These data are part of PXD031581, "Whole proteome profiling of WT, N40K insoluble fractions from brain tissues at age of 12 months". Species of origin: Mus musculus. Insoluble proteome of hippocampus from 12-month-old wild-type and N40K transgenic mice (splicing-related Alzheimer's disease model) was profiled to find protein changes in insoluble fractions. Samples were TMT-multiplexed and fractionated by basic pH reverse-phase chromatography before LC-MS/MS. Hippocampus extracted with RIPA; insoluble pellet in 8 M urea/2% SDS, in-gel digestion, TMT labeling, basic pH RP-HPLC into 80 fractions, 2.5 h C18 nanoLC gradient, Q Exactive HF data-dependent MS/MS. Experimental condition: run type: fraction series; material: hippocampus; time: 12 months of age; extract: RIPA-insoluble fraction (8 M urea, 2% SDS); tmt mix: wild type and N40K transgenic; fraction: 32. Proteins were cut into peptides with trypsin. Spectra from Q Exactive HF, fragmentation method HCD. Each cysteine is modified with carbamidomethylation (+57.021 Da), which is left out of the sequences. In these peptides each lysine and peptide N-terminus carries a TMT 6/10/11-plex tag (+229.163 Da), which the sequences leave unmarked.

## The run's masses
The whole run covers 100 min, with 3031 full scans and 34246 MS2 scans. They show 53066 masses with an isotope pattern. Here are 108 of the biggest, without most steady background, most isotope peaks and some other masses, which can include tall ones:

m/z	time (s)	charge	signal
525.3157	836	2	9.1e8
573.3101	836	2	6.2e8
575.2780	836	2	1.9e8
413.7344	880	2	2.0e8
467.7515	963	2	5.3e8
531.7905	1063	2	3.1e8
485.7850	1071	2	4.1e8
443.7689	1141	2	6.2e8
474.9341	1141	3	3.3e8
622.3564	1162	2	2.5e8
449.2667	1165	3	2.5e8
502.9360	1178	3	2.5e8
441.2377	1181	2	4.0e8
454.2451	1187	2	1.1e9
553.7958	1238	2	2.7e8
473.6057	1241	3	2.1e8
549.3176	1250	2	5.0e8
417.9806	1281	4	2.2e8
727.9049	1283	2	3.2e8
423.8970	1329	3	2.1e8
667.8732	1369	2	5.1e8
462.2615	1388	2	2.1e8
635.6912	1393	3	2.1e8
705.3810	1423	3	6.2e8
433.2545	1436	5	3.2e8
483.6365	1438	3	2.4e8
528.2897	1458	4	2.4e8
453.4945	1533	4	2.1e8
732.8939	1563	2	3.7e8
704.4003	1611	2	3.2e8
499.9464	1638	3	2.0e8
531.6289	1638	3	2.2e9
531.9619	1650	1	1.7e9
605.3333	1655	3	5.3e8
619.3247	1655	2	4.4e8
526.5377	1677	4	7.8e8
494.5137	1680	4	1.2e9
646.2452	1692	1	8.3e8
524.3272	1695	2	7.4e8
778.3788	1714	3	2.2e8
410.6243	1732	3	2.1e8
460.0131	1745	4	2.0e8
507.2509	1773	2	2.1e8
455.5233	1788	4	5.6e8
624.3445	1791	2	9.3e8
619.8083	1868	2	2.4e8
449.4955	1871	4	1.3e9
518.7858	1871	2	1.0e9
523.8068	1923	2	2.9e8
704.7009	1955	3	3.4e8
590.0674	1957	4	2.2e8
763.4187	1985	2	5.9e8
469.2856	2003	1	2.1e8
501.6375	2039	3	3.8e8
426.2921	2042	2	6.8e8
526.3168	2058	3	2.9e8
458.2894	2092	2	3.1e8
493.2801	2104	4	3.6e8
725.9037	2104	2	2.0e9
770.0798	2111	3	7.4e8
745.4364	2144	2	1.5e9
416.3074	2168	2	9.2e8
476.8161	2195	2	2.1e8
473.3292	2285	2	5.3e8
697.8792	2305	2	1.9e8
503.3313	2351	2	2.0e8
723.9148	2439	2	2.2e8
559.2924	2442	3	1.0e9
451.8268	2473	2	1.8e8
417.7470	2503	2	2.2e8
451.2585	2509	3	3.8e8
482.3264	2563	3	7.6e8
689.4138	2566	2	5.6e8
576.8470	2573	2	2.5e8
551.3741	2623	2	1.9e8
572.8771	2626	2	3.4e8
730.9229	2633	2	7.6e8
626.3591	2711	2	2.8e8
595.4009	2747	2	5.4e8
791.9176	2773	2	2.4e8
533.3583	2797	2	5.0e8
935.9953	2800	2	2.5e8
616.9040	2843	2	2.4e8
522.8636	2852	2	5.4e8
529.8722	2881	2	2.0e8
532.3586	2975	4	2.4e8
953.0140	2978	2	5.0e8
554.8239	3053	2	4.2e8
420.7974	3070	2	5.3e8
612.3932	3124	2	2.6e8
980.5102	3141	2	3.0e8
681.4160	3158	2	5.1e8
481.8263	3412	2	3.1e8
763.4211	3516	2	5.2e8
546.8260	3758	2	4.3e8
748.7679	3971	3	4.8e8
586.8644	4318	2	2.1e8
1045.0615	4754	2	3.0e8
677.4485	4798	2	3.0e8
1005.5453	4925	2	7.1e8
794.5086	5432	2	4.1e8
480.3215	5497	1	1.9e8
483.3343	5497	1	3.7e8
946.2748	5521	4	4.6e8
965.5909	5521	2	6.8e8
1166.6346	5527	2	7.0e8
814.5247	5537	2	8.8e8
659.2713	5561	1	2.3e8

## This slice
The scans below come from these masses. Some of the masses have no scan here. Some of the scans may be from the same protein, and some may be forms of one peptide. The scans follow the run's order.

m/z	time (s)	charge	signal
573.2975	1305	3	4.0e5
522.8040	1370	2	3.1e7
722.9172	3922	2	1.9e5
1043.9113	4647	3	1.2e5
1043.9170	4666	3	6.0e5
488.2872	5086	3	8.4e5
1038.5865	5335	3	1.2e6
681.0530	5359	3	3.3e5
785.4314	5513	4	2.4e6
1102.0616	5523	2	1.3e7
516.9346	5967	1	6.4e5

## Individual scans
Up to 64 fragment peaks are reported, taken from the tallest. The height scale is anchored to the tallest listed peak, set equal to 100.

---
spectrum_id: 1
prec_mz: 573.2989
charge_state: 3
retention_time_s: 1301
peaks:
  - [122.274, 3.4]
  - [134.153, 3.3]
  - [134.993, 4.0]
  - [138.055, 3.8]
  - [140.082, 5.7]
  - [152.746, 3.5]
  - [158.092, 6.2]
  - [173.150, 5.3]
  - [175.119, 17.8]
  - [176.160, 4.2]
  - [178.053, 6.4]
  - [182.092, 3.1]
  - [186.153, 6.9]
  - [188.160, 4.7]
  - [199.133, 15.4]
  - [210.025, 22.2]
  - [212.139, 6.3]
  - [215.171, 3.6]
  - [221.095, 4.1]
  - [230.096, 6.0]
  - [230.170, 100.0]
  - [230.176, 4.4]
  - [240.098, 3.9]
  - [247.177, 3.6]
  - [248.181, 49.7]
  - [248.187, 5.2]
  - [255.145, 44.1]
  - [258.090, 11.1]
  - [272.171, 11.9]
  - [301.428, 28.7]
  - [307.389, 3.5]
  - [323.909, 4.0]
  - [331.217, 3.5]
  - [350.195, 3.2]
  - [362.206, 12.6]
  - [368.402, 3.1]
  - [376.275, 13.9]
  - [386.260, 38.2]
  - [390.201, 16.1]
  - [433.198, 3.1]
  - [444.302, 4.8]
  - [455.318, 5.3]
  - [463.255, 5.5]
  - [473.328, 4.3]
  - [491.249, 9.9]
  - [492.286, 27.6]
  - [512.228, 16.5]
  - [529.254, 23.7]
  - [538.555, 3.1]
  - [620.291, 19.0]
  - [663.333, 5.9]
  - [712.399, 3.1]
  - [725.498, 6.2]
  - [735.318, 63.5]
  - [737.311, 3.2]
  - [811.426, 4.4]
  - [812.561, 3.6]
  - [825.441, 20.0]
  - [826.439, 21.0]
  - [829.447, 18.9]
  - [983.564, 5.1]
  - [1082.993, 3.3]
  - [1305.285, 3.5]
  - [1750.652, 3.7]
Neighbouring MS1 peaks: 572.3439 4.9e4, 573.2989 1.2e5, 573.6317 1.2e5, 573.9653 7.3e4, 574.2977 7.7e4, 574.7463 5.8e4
Possible sequences:
* CTEDPKPCPR | 0.99
Peaks accounted for: {"y1-NH3": 158.09, "y1": 175.12, "cleaved tag": 230.17, "y2-NH3": 255.15, "y2": 272.17, "a1": 362.21, "b1": 390.20, "a2": 463.26, "b2": 491.25, "y6++": 492.29, "y4-NH3": 512.23, "y4": 529.25, "b3": 620.29, "internal-PKPC": 712.40, "b4": 735.32, "y6": 983.56}

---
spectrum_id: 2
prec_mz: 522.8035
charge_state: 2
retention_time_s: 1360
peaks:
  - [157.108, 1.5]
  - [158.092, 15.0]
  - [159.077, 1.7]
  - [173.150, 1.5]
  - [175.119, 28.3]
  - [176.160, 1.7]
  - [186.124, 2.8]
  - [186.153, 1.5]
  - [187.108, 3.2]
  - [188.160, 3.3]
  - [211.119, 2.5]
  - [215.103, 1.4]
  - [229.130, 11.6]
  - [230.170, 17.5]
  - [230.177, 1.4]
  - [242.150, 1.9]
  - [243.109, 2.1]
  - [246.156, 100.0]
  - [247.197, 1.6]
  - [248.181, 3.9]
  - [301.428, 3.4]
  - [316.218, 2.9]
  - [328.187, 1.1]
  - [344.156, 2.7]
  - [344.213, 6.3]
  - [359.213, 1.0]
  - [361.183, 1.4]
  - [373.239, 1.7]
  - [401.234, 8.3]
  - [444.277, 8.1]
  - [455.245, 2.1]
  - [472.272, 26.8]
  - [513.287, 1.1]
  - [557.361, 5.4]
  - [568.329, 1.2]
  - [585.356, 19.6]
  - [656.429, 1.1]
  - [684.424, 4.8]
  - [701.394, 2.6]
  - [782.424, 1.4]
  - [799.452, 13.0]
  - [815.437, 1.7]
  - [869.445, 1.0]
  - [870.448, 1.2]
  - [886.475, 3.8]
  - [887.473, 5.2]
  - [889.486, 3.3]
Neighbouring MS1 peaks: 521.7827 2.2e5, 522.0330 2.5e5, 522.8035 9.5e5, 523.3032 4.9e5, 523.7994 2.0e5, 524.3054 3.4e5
Possible sequences:
* NGALVDAR | 0.99
Peaks accounted for: {"y1-H2O": 157.11, "y1-NH3": 158.09, "y1": 175.12, "internal-VD-CO": 187.11, "internal-VD": 215.10, "y2-NH3": 229.13, "cleaved tag": 230.17, "internal-GAL": 242.15, "y2": 246.16, "a1": 316.22, "internal-LVD": 328.19, "y3-NH3": 344.16, "b1": 344.21, "y3": 361.18, "a2": 373.24, "b2": 401.23, "a3": 444.28, "b3-NH3": 455.25, "b3": 472.27, "a4": 557.36, "b4-NH3": 568.33, "b4": 585.36, "a5": 656.43, "b5": 684.42, "y7": 701.39, "b6-NH3": 782.42, "b6": 799.45}

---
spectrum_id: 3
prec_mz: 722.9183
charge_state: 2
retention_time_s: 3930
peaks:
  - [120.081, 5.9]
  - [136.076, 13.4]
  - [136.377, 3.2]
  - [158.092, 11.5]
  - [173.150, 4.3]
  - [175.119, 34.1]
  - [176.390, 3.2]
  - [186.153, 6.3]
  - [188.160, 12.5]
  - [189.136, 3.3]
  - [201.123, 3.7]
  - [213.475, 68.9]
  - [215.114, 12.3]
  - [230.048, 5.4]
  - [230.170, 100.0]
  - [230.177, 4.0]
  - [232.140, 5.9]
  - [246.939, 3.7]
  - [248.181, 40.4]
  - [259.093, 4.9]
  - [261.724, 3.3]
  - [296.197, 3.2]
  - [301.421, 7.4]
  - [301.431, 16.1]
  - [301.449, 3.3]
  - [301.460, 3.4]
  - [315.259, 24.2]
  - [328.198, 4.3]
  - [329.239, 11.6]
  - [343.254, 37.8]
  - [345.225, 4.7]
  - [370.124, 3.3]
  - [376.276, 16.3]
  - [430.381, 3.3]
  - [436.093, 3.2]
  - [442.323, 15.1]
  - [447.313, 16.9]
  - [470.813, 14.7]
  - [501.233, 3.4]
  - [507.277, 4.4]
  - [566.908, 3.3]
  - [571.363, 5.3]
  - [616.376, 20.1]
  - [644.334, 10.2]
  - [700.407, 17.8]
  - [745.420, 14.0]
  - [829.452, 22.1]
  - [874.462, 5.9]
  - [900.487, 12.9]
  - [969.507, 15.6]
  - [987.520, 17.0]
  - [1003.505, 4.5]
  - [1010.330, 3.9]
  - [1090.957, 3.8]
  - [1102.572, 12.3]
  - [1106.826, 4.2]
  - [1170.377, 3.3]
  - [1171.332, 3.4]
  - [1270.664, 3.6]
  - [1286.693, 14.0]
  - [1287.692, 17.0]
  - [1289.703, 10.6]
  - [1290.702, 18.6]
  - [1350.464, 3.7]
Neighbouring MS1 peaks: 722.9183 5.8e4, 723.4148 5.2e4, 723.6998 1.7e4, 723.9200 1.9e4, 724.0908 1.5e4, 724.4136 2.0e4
Possible sequences:
* LVEEEASILGR | 0.99
Peaks accounted for: {"y1-NH3": 158.09, "y1": 175.12, "y2-NH3": 215.11, "cleaved tag": 230.17, "y2": 232.14, "a1": 315.26, "y3-NH3": 328.20, "b1": 343.25, "y3": 345.23, "b2": 442.32, "b3": 571.36, "y6": 616.38, "b4": 700.41, "y7": 745.42, "b5": 829.45, "y8": 874.46, "b6": 900.49, "b7-H2O": 969.51, "b7": 987.52, "y9": 1003.51, "y10": 1102.57}

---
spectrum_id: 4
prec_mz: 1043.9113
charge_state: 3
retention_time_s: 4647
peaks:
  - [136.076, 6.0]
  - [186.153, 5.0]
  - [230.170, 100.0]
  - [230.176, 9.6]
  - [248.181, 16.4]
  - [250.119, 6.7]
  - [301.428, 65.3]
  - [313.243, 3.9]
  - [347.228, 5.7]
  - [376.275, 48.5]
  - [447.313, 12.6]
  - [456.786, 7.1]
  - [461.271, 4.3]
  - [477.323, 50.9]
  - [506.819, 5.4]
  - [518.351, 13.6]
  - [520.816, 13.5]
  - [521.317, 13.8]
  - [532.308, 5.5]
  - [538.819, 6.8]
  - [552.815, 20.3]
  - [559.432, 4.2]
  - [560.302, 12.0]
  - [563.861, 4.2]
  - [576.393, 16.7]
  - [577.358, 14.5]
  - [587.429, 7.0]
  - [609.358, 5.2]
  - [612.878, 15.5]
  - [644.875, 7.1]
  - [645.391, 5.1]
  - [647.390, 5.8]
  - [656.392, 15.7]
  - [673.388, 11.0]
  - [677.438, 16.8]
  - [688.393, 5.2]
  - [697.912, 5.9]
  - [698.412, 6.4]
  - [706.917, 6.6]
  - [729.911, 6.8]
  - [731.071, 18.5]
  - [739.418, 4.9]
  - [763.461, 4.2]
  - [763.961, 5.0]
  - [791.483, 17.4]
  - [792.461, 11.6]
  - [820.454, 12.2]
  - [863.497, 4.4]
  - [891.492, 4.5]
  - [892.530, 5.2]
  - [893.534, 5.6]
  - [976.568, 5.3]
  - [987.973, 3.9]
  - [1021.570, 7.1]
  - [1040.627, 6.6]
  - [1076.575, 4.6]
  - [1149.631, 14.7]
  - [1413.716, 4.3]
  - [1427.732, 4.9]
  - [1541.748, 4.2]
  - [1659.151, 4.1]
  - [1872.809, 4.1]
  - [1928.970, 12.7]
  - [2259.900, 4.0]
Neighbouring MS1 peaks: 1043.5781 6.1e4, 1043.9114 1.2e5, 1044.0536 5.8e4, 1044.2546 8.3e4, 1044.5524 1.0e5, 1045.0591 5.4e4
Possible sequences:
* KNQM[Oxidation]QIASTLLN[Deamidated]YGAETNTVTK | 0.75
* KNQM[Oxidation]QIASTLLNYGAETNTVTK picked at isotope +1 | 0.15
Peaks accounted for, taking the likeliest candidate: {"immonium Y": 136.08, "cleaved tag": 230.17, "y1": 376.28, "y2": 477.32, "b5++": 552.82, "a1": 559.43, "y3": 576.39, "b1": 587.43, "b6++": 609.36, "b7++": 644.88, "y4": 677.44, "b8++": 688.39, "b9-H2O++": 729.91, "y5": 791.48, "y6": 892.53, "y6 13C": 893.53, "b4": 976.57, "y7": 1021.57, "b5-CH4SO": 1040.63, "y9": 1149.63, "y11": 1427.73}

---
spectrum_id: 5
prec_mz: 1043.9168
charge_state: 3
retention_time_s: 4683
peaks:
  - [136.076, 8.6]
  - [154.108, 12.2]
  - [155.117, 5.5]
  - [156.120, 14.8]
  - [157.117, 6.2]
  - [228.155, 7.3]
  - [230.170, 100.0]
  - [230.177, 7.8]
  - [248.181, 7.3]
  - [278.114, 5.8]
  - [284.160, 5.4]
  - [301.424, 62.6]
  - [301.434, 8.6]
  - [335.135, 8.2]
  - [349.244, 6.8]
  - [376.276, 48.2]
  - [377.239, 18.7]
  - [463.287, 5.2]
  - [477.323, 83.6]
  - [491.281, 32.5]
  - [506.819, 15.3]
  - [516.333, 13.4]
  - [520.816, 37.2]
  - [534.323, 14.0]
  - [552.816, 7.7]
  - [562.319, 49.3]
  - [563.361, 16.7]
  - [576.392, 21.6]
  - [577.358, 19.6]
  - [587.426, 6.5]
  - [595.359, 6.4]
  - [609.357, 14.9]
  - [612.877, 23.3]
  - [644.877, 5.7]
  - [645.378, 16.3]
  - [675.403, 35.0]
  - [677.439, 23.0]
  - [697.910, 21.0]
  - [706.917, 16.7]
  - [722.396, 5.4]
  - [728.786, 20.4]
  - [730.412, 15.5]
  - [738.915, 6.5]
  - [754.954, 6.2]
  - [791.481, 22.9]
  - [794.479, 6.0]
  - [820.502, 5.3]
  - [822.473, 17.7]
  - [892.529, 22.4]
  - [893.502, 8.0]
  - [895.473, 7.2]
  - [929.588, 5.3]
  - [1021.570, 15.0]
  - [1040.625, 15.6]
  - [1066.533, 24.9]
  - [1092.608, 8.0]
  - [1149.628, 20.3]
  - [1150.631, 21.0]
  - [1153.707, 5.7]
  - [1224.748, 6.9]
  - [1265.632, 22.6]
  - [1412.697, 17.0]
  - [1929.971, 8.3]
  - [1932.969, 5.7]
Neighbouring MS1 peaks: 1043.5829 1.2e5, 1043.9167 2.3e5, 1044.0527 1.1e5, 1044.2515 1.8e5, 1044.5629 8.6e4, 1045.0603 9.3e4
Possible sequences:
* KNQM[Oxidation]QIASTLLNYGAETNTVTK picked at isotope +1 | 0.95
Peaks accounted for: {"immonium Y": 136.08, "cleaved tag": 230.17, "internal-NYG": 335.14, "y1": 376.28, "y2": 477.32, "b5++": 552.82, "y3": 576.39, "b1": 587.43, "b6++": 609.36, "b7++": 644.88, "b7++ 13C": 645.38, "y4": 677.44, "b9++": 738.92, "y5": 791.48, "y6": 892.53, "y7": 1021.57, "b5-CH4SO": 1040.63, "y8": 1092.61, "y9": 1149.63, "y9 13C": 1150.63, "b6-CH4SO": 1153.71, "b7-CH4SO": 1224.75}

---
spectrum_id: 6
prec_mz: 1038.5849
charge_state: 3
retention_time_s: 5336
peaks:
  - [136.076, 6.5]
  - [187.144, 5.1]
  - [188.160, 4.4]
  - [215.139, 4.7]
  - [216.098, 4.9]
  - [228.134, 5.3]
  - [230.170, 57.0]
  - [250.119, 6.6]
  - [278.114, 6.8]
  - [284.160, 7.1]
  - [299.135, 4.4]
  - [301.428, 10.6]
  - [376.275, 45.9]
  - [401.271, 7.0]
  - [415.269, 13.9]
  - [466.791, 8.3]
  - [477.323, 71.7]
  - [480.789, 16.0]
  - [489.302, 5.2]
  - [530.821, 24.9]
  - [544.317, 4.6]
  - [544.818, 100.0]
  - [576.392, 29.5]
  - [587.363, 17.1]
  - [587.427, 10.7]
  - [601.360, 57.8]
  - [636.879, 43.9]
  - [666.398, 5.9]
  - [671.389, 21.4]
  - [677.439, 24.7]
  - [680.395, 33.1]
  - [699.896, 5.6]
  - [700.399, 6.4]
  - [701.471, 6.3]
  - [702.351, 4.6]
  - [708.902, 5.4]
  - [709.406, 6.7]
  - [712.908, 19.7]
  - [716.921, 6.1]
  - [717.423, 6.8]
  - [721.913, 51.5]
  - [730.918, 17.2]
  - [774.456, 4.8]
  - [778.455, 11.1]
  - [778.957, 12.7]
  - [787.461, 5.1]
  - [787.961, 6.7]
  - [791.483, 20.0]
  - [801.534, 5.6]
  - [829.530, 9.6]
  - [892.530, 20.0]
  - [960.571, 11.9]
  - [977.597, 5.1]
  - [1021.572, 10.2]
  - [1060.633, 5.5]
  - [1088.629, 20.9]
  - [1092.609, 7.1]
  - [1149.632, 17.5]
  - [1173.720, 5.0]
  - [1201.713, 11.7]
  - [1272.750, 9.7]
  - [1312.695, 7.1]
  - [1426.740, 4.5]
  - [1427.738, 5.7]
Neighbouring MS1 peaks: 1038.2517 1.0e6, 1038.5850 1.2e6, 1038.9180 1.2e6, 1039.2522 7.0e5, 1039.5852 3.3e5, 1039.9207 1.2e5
Possible sequences:
* KNQMQIASTLLNYGAETNTVTK picked at isotope +1 | 0.98
Peaks accounted for: {"immonium Y": 136.08, "internal-TL-CO": 187.14, "internal-TL": 215.14, "internal-TN": 216.10, "internal-LN": 228.13, "cleaved tag": 230.17, "internal-NY-CO": 250.12, "internal-NY": 278.11, "y1": 376.28, "b3++": 415.27, "y2": 477.32, "b4++": 480.79, "b5++": 544.82, "y3": 576.39, "b1": 587.43, "b6++": 601.36, "b7++": 636.88, "b8-H2O++": 671.39, "y4": 677.44, "b8++": 680.40, "b2": 701.47, "b9-H2O++": 721.91, "b9++": 730.92, "y5-NH3": 774.46, "b10-H2O++": 778.46, "b10-H2O++ 13C": 778.96, "b10++": 787.46, "b10++ 13C": 787.96, "y5": 791.48, "a3": 801.53, "b3": 829.53, "y6": 892.53, "b4": 960.57, "y7": 1021.57, "a5": 1060.63, "b5": 1088.63, "y8": 1092.61, "y9": 1149.63, "a6": 1173.72, "b6": 1201.71, "b7": 1272.75, "y10": 1312.70, "y11": 1426.74, "y11 13C": 1427.74}

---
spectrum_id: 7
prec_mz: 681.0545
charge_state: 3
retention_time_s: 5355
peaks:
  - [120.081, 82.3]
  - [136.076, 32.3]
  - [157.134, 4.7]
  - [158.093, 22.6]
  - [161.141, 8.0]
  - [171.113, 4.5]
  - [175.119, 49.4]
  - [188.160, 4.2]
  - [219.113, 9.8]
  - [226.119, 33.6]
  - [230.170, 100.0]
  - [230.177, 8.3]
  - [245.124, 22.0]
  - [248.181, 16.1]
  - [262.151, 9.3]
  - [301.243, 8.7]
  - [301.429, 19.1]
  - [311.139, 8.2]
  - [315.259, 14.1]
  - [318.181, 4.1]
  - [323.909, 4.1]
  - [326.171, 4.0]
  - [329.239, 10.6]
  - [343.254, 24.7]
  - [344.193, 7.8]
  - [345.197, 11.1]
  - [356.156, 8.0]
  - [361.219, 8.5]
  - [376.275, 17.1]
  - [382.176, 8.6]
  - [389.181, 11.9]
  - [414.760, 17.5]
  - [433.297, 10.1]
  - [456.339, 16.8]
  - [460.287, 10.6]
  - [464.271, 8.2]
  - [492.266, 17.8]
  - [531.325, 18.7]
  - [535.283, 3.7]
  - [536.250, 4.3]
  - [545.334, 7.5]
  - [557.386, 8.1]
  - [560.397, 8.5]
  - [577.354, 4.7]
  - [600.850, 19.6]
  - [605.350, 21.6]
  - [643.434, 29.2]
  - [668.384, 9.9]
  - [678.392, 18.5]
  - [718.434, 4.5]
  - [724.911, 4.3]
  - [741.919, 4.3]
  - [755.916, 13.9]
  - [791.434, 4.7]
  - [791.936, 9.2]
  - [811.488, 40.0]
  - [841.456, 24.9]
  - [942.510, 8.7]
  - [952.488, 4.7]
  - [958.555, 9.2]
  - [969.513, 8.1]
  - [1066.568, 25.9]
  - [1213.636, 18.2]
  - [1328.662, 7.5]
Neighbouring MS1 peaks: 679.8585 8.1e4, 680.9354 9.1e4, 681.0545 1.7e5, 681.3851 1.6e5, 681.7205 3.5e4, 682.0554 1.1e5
Possible sequences:
* IITRDFPQYFAVVSR | 0.99
Peaks accounted for: {"immonium F": 120.08, "immonium Y": 136.08, "y1-NH3": 158.09, "internal-AV": 171.11, "y1": 175.12, "internal-FA": 219.11, "internal-PQ": 226.12, "cleaved tag": 230.17, "y2-NH3": 245.12, "y2": 262.15, "internal-YF": 311.14, "a1": 315.26, "internal-FAV": 318.18, "b1": 343.25, "y3-NH3": 344.19, "y3": 361.22, "internal-YFA": 382.18, "internal-PQY": 389.18, "b5++": 414.76, "b2": 456.34, "y4": 460.29, "y5": 531.33, "internal-FPQY": 536.25, "b3": 557.39, "b8++": 600.85, "y6": 678.39, "b10++": 755.92, "b11++": 791.43, "b5-NH3": 811.49, "y7": 841.46, "y8-NH3": 952.49, "b6-NH3": 958.56, "y8": 969.51, "y9": 1066.57, "y10": 1213.64, "y11": 1328.66}

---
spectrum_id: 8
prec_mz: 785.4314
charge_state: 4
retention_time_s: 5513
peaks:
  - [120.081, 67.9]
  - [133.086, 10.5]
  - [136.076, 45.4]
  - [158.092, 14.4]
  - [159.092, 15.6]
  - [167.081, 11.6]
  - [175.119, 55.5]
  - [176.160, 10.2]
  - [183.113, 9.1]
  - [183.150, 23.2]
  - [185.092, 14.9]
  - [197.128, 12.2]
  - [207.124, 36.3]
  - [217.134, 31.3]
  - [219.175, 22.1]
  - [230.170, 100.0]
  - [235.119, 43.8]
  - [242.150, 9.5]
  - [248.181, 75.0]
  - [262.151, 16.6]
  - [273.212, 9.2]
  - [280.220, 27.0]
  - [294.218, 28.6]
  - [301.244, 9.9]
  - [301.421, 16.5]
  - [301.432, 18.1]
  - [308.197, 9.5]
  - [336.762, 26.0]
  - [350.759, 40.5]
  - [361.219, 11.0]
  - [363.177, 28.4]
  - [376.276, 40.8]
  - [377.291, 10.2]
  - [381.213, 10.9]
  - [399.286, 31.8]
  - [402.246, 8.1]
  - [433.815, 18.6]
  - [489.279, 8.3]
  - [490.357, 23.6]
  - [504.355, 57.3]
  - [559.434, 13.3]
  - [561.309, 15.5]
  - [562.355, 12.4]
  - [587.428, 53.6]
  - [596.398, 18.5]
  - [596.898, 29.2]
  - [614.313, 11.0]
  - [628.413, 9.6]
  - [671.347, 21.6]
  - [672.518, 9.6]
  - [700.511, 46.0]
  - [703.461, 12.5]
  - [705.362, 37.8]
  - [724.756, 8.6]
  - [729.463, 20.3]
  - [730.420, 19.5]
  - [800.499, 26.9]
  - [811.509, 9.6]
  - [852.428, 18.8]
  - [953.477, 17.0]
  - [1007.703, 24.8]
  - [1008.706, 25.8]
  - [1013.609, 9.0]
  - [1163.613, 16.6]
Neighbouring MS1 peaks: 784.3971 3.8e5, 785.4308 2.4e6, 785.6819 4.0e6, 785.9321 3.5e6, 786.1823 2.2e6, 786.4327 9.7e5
Possible sequences:
* TTESGFTPLHIAAHYGNVNVATLLLNR | 0.90
Peaks accounted for: {"immonium F": 120.08, "immonium Y": 136.08, "y1-NH3": 158.09, "y1": 175.12, "cleaved tag": 230.17, "y3": 402.25, "b3": 561.31, "y5": 628.41, "b5": 705.36, "y6": 729.46, "y7": 800.50, "b6": 852.43, "b7": 953.48, "y9": 1013.61, "b9": 1163.61}

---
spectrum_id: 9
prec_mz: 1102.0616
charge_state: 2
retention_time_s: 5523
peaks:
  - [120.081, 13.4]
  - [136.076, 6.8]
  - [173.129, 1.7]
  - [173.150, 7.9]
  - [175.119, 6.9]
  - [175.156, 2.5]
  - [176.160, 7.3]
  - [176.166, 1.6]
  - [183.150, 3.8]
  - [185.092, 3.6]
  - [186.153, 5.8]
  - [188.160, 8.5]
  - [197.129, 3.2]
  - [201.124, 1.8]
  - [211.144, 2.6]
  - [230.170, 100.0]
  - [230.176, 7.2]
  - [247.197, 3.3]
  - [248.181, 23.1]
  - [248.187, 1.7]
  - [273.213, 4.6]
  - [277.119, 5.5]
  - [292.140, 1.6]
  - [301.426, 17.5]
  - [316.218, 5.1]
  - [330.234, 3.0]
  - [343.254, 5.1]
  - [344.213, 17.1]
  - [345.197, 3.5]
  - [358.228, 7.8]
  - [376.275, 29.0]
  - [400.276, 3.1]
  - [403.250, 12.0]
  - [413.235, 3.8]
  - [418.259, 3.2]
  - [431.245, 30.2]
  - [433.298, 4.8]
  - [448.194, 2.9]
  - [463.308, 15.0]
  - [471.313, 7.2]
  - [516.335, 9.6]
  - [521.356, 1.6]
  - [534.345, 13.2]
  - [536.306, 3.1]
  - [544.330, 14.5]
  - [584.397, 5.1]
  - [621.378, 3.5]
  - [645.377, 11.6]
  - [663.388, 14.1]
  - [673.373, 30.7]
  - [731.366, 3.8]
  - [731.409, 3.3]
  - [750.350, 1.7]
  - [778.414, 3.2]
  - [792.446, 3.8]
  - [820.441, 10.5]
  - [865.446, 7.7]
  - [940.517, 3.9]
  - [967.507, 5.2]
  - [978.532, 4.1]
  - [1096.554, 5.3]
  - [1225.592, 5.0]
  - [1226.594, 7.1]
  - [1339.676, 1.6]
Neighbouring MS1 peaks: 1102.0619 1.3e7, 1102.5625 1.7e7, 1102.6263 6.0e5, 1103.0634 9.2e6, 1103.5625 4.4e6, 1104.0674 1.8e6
Possible sequences:
* NSIEFFEEISDEASK | 0.99
Peaks accounted for: {"immonium F": 120.08, "internal-SI-CO": 173.13, "internal-SI": 201.12, "cleaved tag": 230.17, "internal-EF": 277.12, "a1": 316.22, "b1": 344.21, "y1": 376.28, "a2": 403.25, "b2-H2O": 413.24, "b2": 431.25, "y2": 463.31, "a3": 516.34, "y3": 534.35, "b3": 544.33, "y4-H2O": 645.38, "y4": 663.39, "b4": 673.37, "y5": 778.41, "a5": 792.45, "b5": 820.44, "y6": 865.45, "b6": 967.51, "y7": 978.53, "b7": 1096.55, "b8": 1225.59, "b8 13C": 1226.59}

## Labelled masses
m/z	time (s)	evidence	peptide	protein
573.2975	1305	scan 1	CTEDPKPCPR	Wwc2
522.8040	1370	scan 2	NGALVDAR	Ank2
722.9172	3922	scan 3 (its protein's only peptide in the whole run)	LVEEEASILGR	Mtcl1 (rests on one peptide)
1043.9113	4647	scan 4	KNQM[Oxidation]QIASTLLN[Deamidated]YGAETNTVTK (uncertain)	Ank2
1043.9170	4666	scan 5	KNQM[Oxidation]QIASTLLNYGAETNTVTK picked at isotope +1	Ank2
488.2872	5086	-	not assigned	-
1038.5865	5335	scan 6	KNQMQIASTLLNYGAETNTVTK picked at isotope +1	Ank2
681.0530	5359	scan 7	IITRDFPQYFAVVSR	Ank2
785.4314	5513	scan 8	TTESGFTPLHIAAHYGNVNVATLLLNR	Ank2
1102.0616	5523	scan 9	NSIEFFEEISDEASK	Ank2
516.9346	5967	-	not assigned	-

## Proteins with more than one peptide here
- Scans 2, 4, 5, 6, 7, 8 and 9: 5 peptides of Ankyrin-2 (Ank2, Q8C8R3). These scans cover residues 229-255, 486-493, 639-660, 1109-1123 and 3426-3440 of its 3898 residues.